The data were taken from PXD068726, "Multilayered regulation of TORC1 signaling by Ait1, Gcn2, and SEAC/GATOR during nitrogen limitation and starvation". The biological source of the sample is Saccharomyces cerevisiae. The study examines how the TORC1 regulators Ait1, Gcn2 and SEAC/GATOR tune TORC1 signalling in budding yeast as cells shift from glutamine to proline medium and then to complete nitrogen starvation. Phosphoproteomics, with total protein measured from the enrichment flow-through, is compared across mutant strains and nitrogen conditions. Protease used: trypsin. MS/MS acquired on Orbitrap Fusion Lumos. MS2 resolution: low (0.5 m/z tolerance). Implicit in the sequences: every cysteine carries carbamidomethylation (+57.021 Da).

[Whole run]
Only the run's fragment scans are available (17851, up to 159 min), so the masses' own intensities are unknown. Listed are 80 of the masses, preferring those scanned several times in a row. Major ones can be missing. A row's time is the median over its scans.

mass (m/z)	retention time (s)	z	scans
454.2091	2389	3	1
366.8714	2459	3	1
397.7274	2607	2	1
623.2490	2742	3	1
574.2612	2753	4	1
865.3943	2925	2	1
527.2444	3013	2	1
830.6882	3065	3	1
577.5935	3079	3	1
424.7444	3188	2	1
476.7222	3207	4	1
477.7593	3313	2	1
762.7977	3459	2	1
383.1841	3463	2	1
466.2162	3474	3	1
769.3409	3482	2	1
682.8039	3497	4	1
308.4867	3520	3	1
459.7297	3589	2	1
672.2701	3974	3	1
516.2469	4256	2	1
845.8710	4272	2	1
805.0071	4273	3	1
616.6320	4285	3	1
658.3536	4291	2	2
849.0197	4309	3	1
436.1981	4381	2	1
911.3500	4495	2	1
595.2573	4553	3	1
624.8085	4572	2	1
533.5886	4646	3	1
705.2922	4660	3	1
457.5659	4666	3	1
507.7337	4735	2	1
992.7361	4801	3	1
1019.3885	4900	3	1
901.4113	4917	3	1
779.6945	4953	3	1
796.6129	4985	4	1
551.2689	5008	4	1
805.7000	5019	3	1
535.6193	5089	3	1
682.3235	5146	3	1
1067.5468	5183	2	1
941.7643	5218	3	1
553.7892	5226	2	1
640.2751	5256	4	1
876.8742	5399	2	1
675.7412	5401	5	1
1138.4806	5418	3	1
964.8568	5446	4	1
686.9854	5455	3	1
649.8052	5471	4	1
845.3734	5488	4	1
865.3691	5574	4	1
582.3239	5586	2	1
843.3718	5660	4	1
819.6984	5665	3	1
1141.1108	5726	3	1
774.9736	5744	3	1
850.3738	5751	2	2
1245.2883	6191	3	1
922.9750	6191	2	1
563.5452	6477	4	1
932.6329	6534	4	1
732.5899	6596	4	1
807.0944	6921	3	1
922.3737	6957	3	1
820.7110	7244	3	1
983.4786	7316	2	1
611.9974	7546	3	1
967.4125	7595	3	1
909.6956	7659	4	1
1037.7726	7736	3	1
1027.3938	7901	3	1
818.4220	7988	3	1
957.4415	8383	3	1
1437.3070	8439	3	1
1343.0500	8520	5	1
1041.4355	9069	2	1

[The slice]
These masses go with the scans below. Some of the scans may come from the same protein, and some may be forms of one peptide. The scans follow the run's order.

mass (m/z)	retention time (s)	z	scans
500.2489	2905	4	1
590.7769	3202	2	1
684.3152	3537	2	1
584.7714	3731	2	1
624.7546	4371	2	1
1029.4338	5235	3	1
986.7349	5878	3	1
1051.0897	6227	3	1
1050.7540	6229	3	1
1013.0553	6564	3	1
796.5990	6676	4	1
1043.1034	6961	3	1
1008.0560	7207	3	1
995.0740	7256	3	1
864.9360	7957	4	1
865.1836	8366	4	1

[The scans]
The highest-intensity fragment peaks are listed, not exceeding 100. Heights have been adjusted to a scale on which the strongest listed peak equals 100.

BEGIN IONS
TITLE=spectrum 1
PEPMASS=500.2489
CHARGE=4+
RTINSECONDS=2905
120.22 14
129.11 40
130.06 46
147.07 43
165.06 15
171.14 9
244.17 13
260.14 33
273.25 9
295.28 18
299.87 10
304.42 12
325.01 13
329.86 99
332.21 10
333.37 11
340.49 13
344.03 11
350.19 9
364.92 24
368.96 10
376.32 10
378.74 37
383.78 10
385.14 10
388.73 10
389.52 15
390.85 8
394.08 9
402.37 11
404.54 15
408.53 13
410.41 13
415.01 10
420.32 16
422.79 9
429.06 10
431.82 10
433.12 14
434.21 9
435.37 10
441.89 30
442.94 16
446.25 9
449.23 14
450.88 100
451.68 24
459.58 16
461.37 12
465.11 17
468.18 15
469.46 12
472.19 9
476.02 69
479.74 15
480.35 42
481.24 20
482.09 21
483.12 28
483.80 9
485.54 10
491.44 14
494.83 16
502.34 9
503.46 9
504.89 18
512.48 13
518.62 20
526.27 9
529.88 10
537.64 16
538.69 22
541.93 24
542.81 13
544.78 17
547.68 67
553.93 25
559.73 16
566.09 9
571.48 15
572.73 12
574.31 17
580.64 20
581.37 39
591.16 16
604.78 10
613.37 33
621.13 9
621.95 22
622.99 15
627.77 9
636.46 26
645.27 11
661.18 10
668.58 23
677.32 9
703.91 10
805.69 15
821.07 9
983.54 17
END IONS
Fragment matches: 329.86 = b5-H3PO4^2+, 476.02 = parent-H3PO4^4+, 547.68 = b15-H3PO4^3+, 147.07 = y1, 129.11 = a1 or y1-H2O, 260.14 = y2, 621.95 = y12^2+, 295.28 = b4^2+, 574.31 = y5, 544.78 = y10^2+, 120.22 = immonium F, 433.12 = b3, 446.25 = y4, 821.07 = b15-H3PO4^2+
Peptide candidates: {"RFERS[Phospho]PGRPSSSQGEIK": "90%"}
Source protein: Proteasome activator BLM10 (BLM10, P43583)

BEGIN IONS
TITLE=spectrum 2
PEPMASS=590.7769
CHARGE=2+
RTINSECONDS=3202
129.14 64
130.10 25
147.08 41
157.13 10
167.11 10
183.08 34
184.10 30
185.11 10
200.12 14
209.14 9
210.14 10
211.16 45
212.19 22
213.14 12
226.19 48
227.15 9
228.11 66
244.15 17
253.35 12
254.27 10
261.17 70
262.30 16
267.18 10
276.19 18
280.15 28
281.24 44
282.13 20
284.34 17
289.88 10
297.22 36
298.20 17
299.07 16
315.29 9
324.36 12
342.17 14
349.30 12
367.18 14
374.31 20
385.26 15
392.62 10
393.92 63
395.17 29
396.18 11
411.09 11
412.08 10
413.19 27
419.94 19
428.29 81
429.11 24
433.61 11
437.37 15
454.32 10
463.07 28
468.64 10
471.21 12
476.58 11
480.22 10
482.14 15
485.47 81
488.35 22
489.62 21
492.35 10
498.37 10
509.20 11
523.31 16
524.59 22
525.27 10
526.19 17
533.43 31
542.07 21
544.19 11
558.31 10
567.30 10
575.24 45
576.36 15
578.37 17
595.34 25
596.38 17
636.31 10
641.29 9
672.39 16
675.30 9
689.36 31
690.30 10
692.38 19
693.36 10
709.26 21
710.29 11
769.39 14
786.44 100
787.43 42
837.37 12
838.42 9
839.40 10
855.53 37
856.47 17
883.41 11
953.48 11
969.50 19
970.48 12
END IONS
Fragment matches: 786.44 = y7, 428.29 = y8-H3PO4^2+, 485.47 = y9-H3PO4^2+, 261.17 = y2, 228.11 = b2, 129.14 = y1-H2O, 393.92 = y7^2+, 211.16 = b2-NH3, 575.24 = y5, 787.43 = y7 M+1, 147.08 = y1, 855.53 = y8-H3PO4, 297.22 = b3-H3PO4, 689.36 = y6, 395.17 = b3, 595.34 = b6-H3PO4, 488.35 = y4, 709.26 = b7-H3PO4, 374.31 = y3, 969.50 = y9-H3PO4, 244.15 = y2-NH3, 856.47 = y8-H3PO4 M+1, 576.36 = y5 M+1, 769.39 = y7-NH3, 200.12 = a2, 367.18 = a3, 970.48 = y9-H3PO4 M+1, 953.48 = y8, 710.29 = b7-H3PO4 M+1, 558.31 = y5-NH3, 690.30 = y6 M+1, 210.14 = b2-H2O
Peptide candidates: {"LNS[Phospho]PNSNINK": "99%"}
Source protein: General transcriptional corepressor CYC8 (CYC8, P14922)

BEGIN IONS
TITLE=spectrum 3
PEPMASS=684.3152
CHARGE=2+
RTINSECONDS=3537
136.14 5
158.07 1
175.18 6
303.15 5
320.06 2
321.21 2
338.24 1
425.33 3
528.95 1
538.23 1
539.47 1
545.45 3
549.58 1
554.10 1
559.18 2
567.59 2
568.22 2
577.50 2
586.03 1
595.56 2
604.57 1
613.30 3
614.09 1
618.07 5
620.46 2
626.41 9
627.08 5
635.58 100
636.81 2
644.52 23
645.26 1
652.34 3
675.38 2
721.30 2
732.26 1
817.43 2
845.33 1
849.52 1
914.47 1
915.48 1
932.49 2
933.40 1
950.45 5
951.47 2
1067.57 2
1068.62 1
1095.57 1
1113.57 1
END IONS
Fragment matches: 635.58 = parent-H3PO4^2+, 175.18 = y1, 950.45 = y8-H3PO4, 303.15 = b2-NH3, 425.33 = y3, 652.34 = y5, 321.21 = y2-NH3, 951.47 = y8-H3PO4 M+1, 675.38 = parent-H2O^2+, 932.49 = b8-H3PO4, 721.30 = y6-H3PO4, 933.40 = b8-H3PO4 M+1, 849.52 = y7-H3PO4, 1095.57 = b9-H3PO4
Peptide candidates: {"YRTQS[Phospho]NLSYR": "95%", "YRT[Phospho]QSNLSYR": "5%"}
The fragments leave the site open.
Source protein: Proteasome activator BLM10 (BLM10, P43583)

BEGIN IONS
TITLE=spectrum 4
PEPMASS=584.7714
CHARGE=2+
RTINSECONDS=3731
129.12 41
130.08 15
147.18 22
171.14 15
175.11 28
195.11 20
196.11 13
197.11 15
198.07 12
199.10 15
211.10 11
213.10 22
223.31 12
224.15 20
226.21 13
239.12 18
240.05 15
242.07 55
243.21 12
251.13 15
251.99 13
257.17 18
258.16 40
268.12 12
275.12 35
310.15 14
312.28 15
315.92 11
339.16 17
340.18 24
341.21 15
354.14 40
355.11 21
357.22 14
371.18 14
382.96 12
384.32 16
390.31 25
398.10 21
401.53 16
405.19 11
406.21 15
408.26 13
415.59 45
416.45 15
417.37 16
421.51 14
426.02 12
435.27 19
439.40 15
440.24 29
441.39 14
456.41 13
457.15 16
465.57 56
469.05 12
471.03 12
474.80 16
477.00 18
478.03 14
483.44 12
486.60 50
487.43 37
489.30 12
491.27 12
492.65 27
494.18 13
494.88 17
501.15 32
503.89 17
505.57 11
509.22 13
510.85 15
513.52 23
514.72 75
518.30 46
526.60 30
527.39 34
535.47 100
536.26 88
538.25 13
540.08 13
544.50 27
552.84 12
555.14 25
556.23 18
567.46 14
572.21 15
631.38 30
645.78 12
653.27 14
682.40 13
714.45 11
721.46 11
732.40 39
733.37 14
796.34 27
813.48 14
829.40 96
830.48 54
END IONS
Fragment matches: 535.47 = parent-H3PO4^2+, 829.40 = y7, 242.07 = b3-H3PO4, 830.48 = y7 M+1, 518.30 = y4, 415.59 = y7^2+, 129.12 = y1-H2O, 732.40 = y6, 275.12 = y2, 631.38 = y5, 440.24 = b5-H3PO4, 796.34 = b8-H3PO4, 390.31 = y3, 340.18 = b3, 147.18 = y1, 257.17 = y2-H2O, 339.16 = b4-H3PO4, 733.37 = y6 M+1, 538.25 = b5
Peptide candidates: {"SAT[Phospho]PTLQDQK": "65%", "S[Phospho]ATPTLQDQK": "35%"}
The fragments leave the site open.
Source protein: Proteasome activator BLM10 (BLM10, P43583)

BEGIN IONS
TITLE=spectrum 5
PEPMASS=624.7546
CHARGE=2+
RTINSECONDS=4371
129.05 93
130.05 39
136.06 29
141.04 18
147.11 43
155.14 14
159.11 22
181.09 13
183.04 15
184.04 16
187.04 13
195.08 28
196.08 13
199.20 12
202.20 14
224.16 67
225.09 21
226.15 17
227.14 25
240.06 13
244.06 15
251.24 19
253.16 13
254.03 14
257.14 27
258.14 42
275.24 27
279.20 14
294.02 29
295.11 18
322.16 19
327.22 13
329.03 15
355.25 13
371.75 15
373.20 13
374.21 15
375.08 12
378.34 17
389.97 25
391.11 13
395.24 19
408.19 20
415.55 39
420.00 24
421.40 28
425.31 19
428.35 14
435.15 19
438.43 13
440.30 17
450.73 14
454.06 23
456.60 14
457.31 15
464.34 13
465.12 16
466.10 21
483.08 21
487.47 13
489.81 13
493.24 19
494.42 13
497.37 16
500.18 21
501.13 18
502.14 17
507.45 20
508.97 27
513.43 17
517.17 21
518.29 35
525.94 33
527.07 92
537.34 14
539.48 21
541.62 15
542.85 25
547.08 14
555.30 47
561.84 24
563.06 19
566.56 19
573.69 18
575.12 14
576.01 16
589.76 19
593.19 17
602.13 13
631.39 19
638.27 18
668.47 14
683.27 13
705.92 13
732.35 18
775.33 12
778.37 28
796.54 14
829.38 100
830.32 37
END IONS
Fragment matches: 829.38 = y7, 129.05 = y1-H2O, 147.11 = y1, 258.14 = y2-NH3, 415.55 = y7^2+, 830.32 = y7 M+1, 518.29 = y4, 275.24 = y2, 257.14 = y2-H2O, 420.00 = b3, 517.17 = b4, 631.39 = y5, 141.04 = b2-H3PO4, 732.35 = y6
Peptide candidates: {"S[Phospho]AT[Phospho]PTLQDQK": "99%"}
Source protein: Proteasome activator BLM10 (BLM10, P43583)

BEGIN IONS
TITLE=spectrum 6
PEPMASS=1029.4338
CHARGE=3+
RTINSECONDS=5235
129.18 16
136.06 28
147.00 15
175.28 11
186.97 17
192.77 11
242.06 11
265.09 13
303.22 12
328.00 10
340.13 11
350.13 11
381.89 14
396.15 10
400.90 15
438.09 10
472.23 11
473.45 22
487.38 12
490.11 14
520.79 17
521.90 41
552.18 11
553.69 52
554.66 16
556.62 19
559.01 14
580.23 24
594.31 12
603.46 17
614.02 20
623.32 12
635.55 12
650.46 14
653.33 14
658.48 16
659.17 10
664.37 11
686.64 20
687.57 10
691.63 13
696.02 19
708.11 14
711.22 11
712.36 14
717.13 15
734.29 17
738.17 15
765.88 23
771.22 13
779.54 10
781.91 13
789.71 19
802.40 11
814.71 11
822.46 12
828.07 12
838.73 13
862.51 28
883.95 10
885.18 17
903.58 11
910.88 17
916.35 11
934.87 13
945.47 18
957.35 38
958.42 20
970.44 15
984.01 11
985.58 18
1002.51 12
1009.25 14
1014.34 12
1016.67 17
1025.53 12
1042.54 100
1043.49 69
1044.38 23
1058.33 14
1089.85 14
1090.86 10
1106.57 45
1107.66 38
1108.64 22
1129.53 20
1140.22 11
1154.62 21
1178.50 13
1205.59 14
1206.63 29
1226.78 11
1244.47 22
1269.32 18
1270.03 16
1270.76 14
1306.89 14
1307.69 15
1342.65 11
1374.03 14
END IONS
Fragment matches: 553.69 = y9^2+, 1106.57 = y9, 1107.66 = y9 M+1, 957.35 = b8-H3PO4, 862.51 = y7, 136.06 = immonium Y, 580.23 = b5-H3PO4, 1244.47 = b11-H3PO4, 958.42 = b8-H3PO4 M+1, 1129.53 = b10-H3PO4, 734.29 = y6, 658.48 = b12-H3PO4^2+, 147.00 = y1, 1058.33 = b9-H3PO4, 265.09 = b2-H2O, 303.22 = y2, 487.38 = y4, 779.54 = b14^2+
Peptide candidates: {"S[Phospho]DEEHTFETADAGSSATYPM[Oxidation]QCSALRK isolated at M+1": "65%", "SDEEHTFETADAGSSAT[Phospho]YPM[Oxidation]QCSALRK isolated at M+1": "10%", "SDEEHTFET[Phospho]ADAGSSATYPM[Oxidation]QCSALRK isolated at M+1": "10%", "SDEEHT[Phospho]FETADAGSSATYPM[Oxidation]QCSALRK isolated at M+1": "10%"}
The fragments leave the site open.
Source protein: Eukaryotic translation initiation factor 5A-1 (HYP2, P23301)

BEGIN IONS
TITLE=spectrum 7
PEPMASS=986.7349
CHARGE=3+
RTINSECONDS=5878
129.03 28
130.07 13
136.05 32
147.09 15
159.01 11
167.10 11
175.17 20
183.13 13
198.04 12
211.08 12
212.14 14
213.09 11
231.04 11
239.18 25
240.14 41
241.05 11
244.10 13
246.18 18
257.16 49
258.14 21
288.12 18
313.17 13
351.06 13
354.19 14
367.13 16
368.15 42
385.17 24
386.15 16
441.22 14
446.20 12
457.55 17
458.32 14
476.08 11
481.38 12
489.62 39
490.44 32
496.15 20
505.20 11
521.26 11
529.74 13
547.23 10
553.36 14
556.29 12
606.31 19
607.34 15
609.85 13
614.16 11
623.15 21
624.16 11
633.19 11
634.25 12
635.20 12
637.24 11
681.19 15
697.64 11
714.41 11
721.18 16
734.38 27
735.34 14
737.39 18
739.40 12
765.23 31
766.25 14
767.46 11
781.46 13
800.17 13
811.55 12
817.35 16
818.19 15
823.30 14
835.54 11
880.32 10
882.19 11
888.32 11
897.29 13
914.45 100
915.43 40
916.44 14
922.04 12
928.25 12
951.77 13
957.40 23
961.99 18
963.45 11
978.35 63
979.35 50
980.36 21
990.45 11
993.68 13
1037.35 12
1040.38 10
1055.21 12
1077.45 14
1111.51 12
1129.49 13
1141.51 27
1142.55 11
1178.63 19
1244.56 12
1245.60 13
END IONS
Fragment matches: 978.35 = y8, 368.15 = y6^2+, 489.62 = y8^2+, 136.05 = immonium Y, 734.38 = y6, 1141.51 = y9, 957.40 = b8-H3PO4, 175.17 = y1, 606.31 = y5, 288.12 = y2, 735.34 = y6 M+1, 1129.49 = b10-H3PO4, 529.74 = b9-H3PO4^2+, 1037.35 = b8-H2O, 446.20 = y4, 1142.55 = y9 M+1
Peptide candidates: {"S[Phospho]DEEHTFETADAGSSATYPM[Oxidation]QCSALR isolated at M+1": "75%", "SDEEHT[Phospho]FETADAGSSATYPM[Oxidation]QCSALR isolated at M+1": "20%"}
The fragments leave the site open.
Source protein: Eukaryotic translation initiation factor 5A-1 (HYP2, P23301)

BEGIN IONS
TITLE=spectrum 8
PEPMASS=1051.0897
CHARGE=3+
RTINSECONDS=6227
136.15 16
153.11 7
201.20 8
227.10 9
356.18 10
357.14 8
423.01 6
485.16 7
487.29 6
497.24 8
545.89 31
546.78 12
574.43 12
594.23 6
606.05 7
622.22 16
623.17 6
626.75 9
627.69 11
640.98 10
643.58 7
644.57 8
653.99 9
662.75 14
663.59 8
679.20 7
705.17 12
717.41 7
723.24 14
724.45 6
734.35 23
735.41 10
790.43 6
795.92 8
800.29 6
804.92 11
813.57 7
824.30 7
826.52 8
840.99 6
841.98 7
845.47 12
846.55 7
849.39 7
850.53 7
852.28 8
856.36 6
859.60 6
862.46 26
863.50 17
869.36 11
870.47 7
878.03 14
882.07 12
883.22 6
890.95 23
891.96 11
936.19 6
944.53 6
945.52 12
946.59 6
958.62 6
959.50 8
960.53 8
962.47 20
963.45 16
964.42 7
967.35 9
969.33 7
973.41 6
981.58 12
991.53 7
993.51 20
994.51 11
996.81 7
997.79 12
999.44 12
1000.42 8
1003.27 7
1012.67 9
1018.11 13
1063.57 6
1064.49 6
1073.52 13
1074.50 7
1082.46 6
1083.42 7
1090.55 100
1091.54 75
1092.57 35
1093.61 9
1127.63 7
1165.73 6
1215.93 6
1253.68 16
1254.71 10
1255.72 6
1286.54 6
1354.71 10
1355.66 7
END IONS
Fragment matches: 1090.55 = y9, 1091.54 = y9 M+1, 545.89 = y9^2+, 862.46 = y7, 734.35 = y6, 993.51 = y8, 863.50 = y7 M+1, 136.15 = immonium Y, 1253.68 = y10, 662.75 = b11-H3PO4^2+, 1073.52 = y9-NH3, 1018.11 = parent-H3PO4^3+, 845.47 = y7-NH3, 574.43 = y5, 981.58 = b18-H3PO4^2+, 994.51 = y8 M+1, 735.41 = y6 M+1, 1254.71 = y10 M+1, 1354.71 = y11, 497.24 = y8^2+, 849.39 = b16-H3PO4^2+, 846.55 = y7-NH3 M+1, 1074.50 = y9-NH3 M+1, 717.41 = y6-NH3, 1355.66 = y11 M+1, 487.29 = y4
Peptide candidates: {"S[Phospho]DEEHT[Phospho]FETADAGSSATYPMQCSALRK isolated at M+2": "40%", "S[Phospho]DEEHTFET[Phospho]ADAGSSATYPMQCSALRK isolated at M+2": "30%", "SDEEHT[Phospho]FET[Phospho]ADAGSSATYPMQCSALRK isolated at M+2": "10%"}
The fragments leave the site open.
Source protein: Eukaryotic translation initiation factor 5A-1 (HYP2, P23301), if the peptide is right

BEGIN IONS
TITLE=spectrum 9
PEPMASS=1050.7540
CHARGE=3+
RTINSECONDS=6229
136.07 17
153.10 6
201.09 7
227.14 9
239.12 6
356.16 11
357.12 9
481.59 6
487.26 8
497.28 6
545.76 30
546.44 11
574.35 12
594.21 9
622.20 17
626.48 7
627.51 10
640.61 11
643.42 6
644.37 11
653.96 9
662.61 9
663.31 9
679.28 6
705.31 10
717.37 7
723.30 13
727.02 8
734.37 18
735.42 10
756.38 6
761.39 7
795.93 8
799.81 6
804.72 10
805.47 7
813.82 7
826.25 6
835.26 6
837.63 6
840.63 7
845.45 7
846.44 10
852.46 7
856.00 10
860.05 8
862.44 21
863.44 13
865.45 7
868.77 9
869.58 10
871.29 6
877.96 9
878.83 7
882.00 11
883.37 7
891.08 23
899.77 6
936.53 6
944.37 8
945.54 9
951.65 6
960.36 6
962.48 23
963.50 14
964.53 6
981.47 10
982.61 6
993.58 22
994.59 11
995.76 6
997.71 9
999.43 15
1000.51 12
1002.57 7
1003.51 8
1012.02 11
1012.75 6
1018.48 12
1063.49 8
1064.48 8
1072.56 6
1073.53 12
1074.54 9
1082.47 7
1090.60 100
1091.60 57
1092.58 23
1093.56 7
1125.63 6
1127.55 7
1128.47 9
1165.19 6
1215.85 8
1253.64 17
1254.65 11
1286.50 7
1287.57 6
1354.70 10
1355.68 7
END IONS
Fragment matches: 1090.60 = y9, 1091.60 = y9 M+1, 545.76 = y9^2+, 993.58 = y8, 862.44 = y7, 734.37 = y6, 136.07 = immonium Y, 1253.64 = y10, 863.44 = y7 M+1, 1073.53 = y9-NH3, 574.35 = y5, 1254.65 = y10 M+1, 994.59 = y8 M+1, 981.47 = b18-H3PO4^2+, 1354.70 = y11, 627.51 = y10^2+, 735.42 = y6 M+1, 1074.54 = y9-NH3 M+1, 868.77 = y15^2+, 997.71 = y18^2+, 487.26 = y4, 1063.49 = y20-H3PO4^2+, 860.05 = y15-H2O^2+, 813.82 = b15-H3PO4^2+, 845.45 = y7-NH3, 1355.68 = y11 M+1, 717.37 = y6-NH3, 899.77 = b17-H3PO4^2+, 1072.56 = y9-H2O, 497.28 = y8^2+
Peptide candidates: {"S[Phospho]DEEHTFETADAGS[Phospho]SATYPMQCSALRK isolated at M+1": "20%", "S[Phospho]DEEHT[Phospho]FETADAGSSATYPMQCSALRK isolated at M+1": "15%", "S[Phospho]DEEHTFET[Phospho]ADAGSSATYPMQCSALRK isolated at M+1": "15%", "S[Phospho]DEEHTFETADAGSS[Phospho]ATYPMQCSALRK isolated at M+1": "15%"}
The fragments leave the site open.
Source protein: Eukaryotic translation initiation factor 5A-1 (HYP2, P23301), if the peptide is right

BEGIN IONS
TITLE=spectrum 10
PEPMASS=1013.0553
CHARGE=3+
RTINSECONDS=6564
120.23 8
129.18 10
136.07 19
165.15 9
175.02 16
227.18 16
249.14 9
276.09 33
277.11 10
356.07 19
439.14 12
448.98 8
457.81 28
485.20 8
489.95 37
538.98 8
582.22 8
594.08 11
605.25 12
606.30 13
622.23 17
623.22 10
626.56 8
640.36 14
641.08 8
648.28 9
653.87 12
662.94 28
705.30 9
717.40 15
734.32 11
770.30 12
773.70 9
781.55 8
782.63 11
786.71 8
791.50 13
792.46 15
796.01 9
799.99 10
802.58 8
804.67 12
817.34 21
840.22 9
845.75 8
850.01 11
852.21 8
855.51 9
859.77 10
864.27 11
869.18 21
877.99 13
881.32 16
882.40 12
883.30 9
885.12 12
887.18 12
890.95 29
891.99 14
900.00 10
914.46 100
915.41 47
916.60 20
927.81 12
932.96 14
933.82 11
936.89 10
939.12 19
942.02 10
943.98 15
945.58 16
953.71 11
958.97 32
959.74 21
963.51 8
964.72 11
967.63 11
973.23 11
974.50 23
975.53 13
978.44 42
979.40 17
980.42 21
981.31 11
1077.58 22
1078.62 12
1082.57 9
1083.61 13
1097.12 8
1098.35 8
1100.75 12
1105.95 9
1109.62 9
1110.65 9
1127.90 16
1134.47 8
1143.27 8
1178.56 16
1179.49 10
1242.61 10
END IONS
Fragment matches: 978.44 = y8, 489.95 = y8^2+, 662.94 = b11-H3PO4^2+, 136.07 = immonium Y, 979.40 = y8 M+1, 881.32 = y7, 175.02 = y1, 606.30 = y5, 605.25 = b10-H3PO4^2+, 770.30 = b14-H3PO4^2+, 734.32 = y6, 900.00 = b17-H3PO4^2+, 1242.61 = y10, 120.23 = immonium F
Peptide candidates: {"S[Phospho]DEEHT[Phospho]FETADAGSSATYPM[Oxidation]QCSALR": "45%", "S[Phospho]DEEHTFET[Phospho]ADAGSSATYPM[Oxidation]QCSALR": "25%", "SDEEHT[Phospho]FET[Phospho]ADAGSSATYPM[Oxidation]QCSALR": "5%"}
The fragments leave the site open.
Source protein: Eukaryotic translation initiation factor 5A-1 (HYP2, P23301), if the peptide is right

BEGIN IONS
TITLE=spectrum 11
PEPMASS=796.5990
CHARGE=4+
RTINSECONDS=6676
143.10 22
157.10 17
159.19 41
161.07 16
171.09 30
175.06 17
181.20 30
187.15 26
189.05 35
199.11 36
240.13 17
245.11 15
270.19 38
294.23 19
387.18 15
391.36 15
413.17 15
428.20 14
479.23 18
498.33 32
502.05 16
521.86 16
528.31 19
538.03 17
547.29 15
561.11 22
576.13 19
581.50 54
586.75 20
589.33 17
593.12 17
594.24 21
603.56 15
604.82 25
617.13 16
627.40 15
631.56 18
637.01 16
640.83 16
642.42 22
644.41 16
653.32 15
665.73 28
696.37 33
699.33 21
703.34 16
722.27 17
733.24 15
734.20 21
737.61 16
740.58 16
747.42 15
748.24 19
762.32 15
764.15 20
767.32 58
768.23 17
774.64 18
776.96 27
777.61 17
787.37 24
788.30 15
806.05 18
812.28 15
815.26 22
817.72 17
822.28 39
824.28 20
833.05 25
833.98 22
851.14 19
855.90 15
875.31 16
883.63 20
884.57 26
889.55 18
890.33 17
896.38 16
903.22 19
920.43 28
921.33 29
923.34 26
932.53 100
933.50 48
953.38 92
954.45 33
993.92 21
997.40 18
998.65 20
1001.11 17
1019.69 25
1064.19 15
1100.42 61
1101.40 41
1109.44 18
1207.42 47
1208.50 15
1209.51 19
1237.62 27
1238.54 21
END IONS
Fragment matches: 932.53 = y15^2+, 953.38 = y7, 1100.42 = y8, 767.32 = y6, 1207.42 = b11, 159.19 = immonium W, 1101.40 = y8 M+1, 270.19 = b3-H2O, 189.05 = b2, 954.45 = y7 M+1, 696.37 = y5, 171.09 = b2-H2O, 776.96 = y12^2+, 1237.62 = y9, 1238.54 = y9 M+1, 1109.44 = b11-H3PO4, 175.06 = y1, 768.23 = y6 M+1, 157.10 = y1-H2O, 161.07 = a2, 1208.50 = b11 M+1, 428.20 = b5-H2O
Peptide candidates: {"STVSANHS[Phospho]NNDIPTIADEHFWADNYER": "50%", "STVS[Phospho]ANHSNNDIPTIADEHFWADNYER": "40%"}
The fragments leave the site open.
Source protein: Condensin complex subunit 2 (BRN1, P38170)

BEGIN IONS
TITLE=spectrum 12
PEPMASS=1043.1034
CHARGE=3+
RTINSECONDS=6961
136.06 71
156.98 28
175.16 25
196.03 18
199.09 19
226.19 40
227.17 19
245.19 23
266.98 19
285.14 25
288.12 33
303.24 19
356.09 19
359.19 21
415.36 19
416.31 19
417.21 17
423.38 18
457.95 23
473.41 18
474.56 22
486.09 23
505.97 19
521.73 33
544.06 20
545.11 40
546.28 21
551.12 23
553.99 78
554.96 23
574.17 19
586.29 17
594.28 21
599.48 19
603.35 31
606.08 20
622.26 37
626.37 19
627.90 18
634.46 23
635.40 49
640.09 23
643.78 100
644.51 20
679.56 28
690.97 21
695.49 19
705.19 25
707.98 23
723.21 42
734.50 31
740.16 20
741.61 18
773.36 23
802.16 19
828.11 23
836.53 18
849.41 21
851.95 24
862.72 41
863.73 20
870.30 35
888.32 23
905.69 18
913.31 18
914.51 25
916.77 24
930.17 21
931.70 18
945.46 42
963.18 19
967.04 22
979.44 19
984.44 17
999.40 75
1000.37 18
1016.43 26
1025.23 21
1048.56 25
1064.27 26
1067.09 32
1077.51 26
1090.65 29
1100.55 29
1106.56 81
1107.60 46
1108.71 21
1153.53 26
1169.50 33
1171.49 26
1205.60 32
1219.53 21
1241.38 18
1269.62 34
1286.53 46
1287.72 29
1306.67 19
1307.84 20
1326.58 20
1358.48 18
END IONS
Fragment matches: 643.78 = b11-H3PO4^2+, 1106.56 = y9, 553.99 = y9^2+, 999.40 = b8-H2O, 136.06 = immonium Y, 635.40 = b10^2+ or y10^2+, 1286.53 = b11-H3PO4, 1107.60 = y9 M+1, 862.72 = y7, 622.26 = b5-H2O, 1269.62 = y10, 288.12 = y5^2+, 734.50 = y6, 1287.72 = b11-H3PO4 M+1, 1100.55 = b9-H3PO4, 679.56 = b12-H3PO4^2+, 1171.49 = b10-H3PO4, 888.32 = b7, 245.19 = b2, 707.98 = b13-H3PO4^2+, 930.17 = y17^2+ or b17^2+, 863.73 = y7 M+1, 1307.84 = b24-H3PO4^2+, 303.24 = y2, 1000.37 = b8-H2O M+1, 586.29 = b10-H3PO4^2+
Peptide candidates: {"[Acetyl]-SDEEHTFET[Phospho]ADAGSSATYPM[Oxidation]QCSALRK": "45%", "[Acetyl]-SDEEHTFETADAGSS[Phospho]ATYPM[Oxidation]QCSALRK": "15%", "[Acetyl]-SDEEHT[Phospho]FETADAGSSATYPM[Oxidation]QCSALRK": "15%", "[Acetyl]-SDEEHTFETADAGS[Phospho]SATYPM[Oxidation]QCSALRK": "15%"}
The fragments leave the site open.
Source protein: Eukaryotic translation initiation factor 5A-1 (HYP2, P23301)

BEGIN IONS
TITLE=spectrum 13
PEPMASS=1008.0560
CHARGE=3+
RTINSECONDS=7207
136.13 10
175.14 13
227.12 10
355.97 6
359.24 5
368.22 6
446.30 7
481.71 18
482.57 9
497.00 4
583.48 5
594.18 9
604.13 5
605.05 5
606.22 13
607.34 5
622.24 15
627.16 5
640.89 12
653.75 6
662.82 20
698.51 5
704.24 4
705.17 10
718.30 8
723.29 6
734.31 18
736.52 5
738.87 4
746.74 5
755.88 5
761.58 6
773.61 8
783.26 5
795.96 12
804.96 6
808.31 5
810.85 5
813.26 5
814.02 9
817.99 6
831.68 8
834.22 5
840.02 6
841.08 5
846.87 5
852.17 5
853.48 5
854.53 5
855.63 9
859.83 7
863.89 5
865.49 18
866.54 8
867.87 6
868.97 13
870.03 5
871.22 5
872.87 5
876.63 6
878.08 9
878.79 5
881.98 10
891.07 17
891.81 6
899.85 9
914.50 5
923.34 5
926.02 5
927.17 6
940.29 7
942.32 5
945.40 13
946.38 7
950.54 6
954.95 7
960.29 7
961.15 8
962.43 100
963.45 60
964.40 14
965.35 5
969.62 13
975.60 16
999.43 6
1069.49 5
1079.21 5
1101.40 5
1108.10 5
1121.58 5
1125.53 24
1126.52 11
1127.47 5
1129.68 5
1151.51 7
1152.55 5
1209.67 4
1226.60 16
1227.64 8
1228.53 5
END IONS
Fragment matches: 962.43 = y8, 963.45 = y8 M+1, 1125.53 = y9, 662.82 = b11-H3PO4^2+, 734.31 = y6, 865.49 = y7, 481.71 = y8^2+, 1226.60 = y10, 606.22 = y5, 945.40 = y8-NH3, 175.14 = y1, 1126.52 = y9 M+1, 136.13 = immonium Y, 814.02 = b15-H3PO4^2+, 899.85 = b17-H3PO4^2+, 1227.64 = y10 M+1, 866.54 = y7 M+1, 446.30 = y4, 946.38 = y8-NH3 M+1, 607.34 = y5 M+1, 359.24 = y3, 736.52 = y13^2+
Peptide candidates: {"S[Phospho]DEEHT[Phospho]FETADAGSSATYPMQCSALR isolated at M+1": "35%", "S[Phospho]DEEHTFET[Phospho]ADAGSSATYPMQCSALR isolated at M+1": "30%", "S[Phospho]DEEHTFETADAGS[Phospho]SATYPMQCSALR isolated at M+1": "10%", "SDEEHT[Phospho]FET[Phospho]ADAGSSATYPMQCSALR isolated at M+1": "10%"}
The fragments leave the site open.
Source protein: Eukaryotic translation initiation factor 5A-1 (HYP2, P23301)

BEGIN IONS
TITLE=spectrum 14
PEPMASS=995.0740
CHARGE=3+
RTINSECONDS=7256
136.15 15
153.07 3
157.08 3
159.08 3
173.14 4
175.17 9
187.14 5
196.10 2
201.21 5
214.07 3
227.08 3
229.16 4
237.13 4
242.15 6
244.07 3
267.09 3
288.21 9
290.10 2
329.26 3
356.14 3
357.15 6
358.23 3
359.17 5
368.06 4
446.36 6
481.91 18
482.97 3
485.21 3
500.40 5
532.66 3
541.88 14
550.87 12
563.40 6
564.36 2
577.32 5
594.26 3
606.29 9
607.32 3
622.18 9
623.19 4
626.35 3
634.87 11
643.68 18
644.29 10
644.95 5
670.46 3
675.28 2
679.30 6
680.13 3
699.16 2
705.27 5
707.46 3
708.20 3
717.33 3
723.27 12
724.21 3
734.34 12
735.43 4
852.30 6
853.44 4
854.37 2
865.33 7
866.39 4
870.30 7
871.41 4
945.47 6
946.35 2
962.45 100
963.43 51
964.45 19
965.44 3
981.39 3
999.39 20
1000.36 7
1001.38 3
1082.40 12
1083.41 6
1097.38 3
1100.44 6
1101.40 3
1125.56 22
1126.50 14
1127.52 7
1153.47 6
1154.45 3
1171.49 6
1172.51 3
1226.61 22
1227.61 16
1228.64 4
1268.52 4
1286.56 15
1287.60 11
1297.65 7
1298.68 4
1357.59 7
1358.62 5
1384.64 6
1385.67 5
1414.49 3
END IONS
Fragment matches: 1125.56 = y9, 1226.61 = y10, 999.39 = b8-H3PO4, 481.91 = y8^2+, 643.68 = b11-H3PO4^2+, 1227.61 = y10 M+1, 1286.56 = b11-H3PO4, 136.15 = immonium Y, 1126.50 = y9 M+1, 1082.40 = y20^2+, 723.27 = b6-H3PO4, 734.34 = y6, 550.87 = b9-H3PO4^2+, 1287.60 = b11-H3PO4 M+1, 288.21 = y2, 622.18 = b5-H2O, 606.29 = y5, 175.17 = y1, 865.33 = y7, 1000.36 = b8-H3PO4 M+1, 1357.59 = b12-H3PO4, 1297.65 = y11, 945.47 = y8-NH3, 1100.44 = b9-H3PO4, 446.36 = y4, 679.30 = b12-H3PO4^2+, 1171.49 = b10-H3PO4, 1384.64 = y12, 1385.67 = y12 M+1, 359.17 = y3, 1358.62 = b12-H3PO4 M+1, 1298.68 = y11 M+1, 866.39 = y7 M+1, 623.19 = b5-H2O M+1, 735.43 = y6 M+1, 227.08 = b2-H2O, 356.14 = b3-H2O, 157.08 = y1-H2O, 724.21 = b6-H3PO4 M+1, 1101.40 = b9-H3PO4 M+1, 1414.49 = b13-H3PO4, 1097.38 = b8, 607.32 = y5 M+1, 717.33 = y6-NH3, 946.35 = y8-NH3 M+1
Peptide candidates: {"[Acetyl]-SDEEHT[Phospho]FETADAGSSATYPMQCSALR": "55%", "[Acetyl]-S[Phospho]DEEHTFETADAGSSATYPMQCSALR": "40%"}
The fragments leave the site open.
Source protein: Eukaryotic translation initiation factor 5A-1 (HYP2, P23301)

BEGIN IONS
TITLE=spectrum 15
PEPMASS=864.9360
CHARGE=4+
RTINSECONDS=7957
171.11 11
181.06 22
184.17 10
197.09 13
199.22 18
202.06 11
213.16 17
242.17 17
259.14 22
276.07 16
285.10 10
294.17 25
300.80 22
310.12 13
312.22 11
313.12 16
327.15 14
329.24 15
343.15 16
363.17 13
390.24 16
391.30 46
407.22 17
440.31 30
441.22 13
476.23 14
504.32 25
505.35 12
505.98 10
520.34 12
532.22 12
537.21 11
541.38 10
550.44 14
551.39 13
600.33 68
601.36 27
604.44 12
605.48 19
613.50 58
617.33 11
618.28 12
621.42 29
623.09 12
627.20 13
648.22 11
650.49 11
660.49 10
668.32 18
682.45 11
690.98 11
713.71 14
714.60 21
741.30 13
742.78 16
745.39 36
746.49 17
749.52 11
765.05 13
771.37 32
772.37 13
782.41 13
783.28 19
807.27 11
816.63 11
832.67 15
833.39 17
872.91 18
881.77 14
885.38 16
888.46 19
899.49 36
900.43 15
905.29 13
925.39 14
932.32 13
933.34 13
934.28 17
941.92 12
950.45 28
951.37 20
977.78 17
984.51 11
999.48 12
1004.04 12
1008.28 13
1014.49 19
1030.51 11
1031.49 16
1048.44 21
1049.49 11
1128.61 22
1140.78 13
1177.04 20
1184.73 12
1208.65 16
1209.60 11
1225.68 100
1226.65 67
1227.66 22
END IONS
Fragment matches: 1225.68 = y11, 600.33 = y5, 1226.65 = y11 M+1, 613.50 = y11^2+, 899.49 = y8, 771.37 = y7, 950.45 = b11-H3PO4, 601.36 = y5 M+1, 259.14 = b3, 1128.61 = y10, 1048.44 = b11, 951.37 = b11-H3PO4 M+1, 1014.49 = y9, 313.12 = b4-NH3, 390.24 = y3, 900.43 = y8 M+1, 782.41 = b9-H3PO4, 772.37 = y7 M+1, 202.06 = b2, 1049.49 = b11 M+1
Peptide candidates: {"SNGAPTNAS[Phospho]PAPPPVILQPTLQPNDQGNPLNTR": "90%", "SNGAPTNASPAPPPVILQPT[Phospho]LQPNDQGNPLNTR": "10%"}
The fragments leave the site open.
Source protein: General transcriptional corepressor CYC8 (CYC8, P14922)

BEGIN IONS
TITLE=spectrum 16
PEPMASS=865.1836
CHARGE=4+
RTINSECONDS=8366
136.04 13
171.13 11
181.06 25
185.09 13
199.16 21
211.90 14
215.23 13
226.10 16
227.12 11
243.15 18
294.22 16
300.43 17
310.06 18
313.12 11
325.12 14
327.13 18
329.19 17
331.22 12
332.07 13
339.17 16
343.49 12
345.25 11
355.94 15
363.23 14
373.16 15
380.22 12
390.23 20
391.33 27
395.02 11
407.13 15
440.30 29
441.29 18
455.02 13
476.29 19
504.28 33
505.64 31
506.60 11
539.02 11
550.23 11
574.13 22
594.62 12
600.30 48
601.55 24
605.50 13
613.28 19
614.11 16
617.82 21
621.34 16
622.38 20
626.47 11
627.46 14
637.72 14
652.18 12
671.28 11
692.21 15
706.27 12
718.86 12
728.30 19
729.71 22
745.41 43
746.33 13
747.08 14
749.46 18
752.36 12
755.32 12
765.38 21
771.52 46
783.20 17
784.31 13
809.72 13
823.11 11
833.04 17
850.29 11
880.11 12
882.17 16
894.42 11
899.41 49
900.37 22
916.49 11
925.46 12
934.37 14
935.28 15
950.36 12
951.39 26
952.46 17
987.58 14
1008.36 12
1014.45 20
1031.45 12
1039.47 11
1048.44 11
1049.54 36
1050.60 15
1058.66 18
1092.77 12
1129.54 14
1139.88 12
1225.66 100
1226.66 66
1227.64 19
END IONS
Against scan 15, the neutral mass is about 0.99 Da heavier. Recurring here: scan 15's y3, y5, y7, y8, y9 and y11.
Fragment matches: 1225.66 = y11, 1226.66 = y11 M+1, 899.41 = y8, 600.30 = y5, 771.52 = y7, 1049.54 = b11, 951.39 = b11-H3PO4, 900.37 = y8 M+1, 1014.45 = y9, 390.23 = y3, 952.46 = b11-H3PO4 M+1, 1050.60 = b11 M+1, 185.09 = b2-H3PO4, 1048.44 = b12-H3PO4
Peptide candidates: {"S[Phospho]N[Deamidated]GAPTNASPAPPPVILQPTLQPNDQGNPLNTR": "85%"}
Source protein: General transcriptional corepressor CYC8 (CYC8, P14922)

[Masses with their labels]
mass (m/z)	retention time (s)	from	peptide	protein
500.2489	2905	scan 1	RFERS[Phospho]PGRPSSSQGEIK	BLM10
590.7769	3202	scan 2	LNS[Phospho]PNSNINK	CYC8
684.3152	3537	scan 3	YRTQS[Phospho]NLSYR (site uncertain)	BLM10
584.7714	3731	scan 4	SAT[Phospho]PTLQDQK (site uncertain)	BLM10
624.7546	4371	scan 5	S[Phospho]AT[Phospho]PTLQDQK	BLM10
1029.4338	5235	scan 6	S[Phospho]DEEHTFETADAGSSATYPM[Oxidation]QCSALRK isolated at M+1 (site uncertain)	HYP2
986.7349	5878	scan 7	S[Phospho]DEEHTFETADAGSSATYPM[Oxidation]QCSALR isolated at M+1 (site uncertain)	HYP2
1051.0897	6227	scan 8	S[Phospho]DEEHT[Phospho]FETADAGSSATYPMQCSALRK isolated at M+2 (only a guess)	HYP2, if the peptide is right
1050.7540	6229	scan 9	S[Phospho]DEEHTFETADAGS[Phospho]SATYPMQCSALRK isolated at M+1 (only a guess)	HYP2, if the peptide is right
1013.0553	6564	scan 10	S[Phospho]DEEHT[Phospho]FETADAGSSATYPM[Oxidation]QCSALR (only a guess)	HYP2, if the peptide is right
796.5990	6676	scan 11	STVSANHS[Phospho]NNDIPTIADEHFWADNYER (site uncertain)	BRN1
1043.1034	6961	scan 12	[Acetyl]-SDEEHTFET[Phospho]ADAGSSATYPM[Oxidation]QCSALRK (site uncertain)	HYP2
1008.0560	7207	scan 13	S[Phospho]DEEHT[Phospho]FETADAGSSATYPMQCSALR isolated at M+1 (site uncertain)	HYP2
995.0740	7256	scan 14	[Acetyl]-SDEEHT[Phospho]FETADAGSSATYPMQCSALR (site uncertain)	HYP2
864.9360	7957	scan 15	SNGAPTNAS[Phospho]PAPPPVILQPTLQPNDQGNPLNTR (site uncertain)	CYC8
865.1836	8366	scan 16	S[Phospho]N[Deamidated]GAPTNASPAPPPVILQPTLQPNDQGNPLNTR	CYC8

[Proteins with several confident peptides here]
- Scans 1, 3, 4 and 5: 3 peptides of Proteasome activator BLM10 (BLM10, P43583). These scans cover residues 25-41, 62-71 and 1037-1046 of its 2143 residues.
- Scans 2, 15 and 16: 2 peptides of General transcriptional corepressor CYC8 (CYC8, P14922). These scans cover residues 421-453 and 739-748 of its 966 residues.
- Scans 6, 7, 12, 13 and 14: 2 peptides of Eukaryotic translation initiation factor 5A-1 (HYP2, P23301). These scans cover residues 2-28 of its 157 residues. Scans 8, 9 and 10 may belong here too.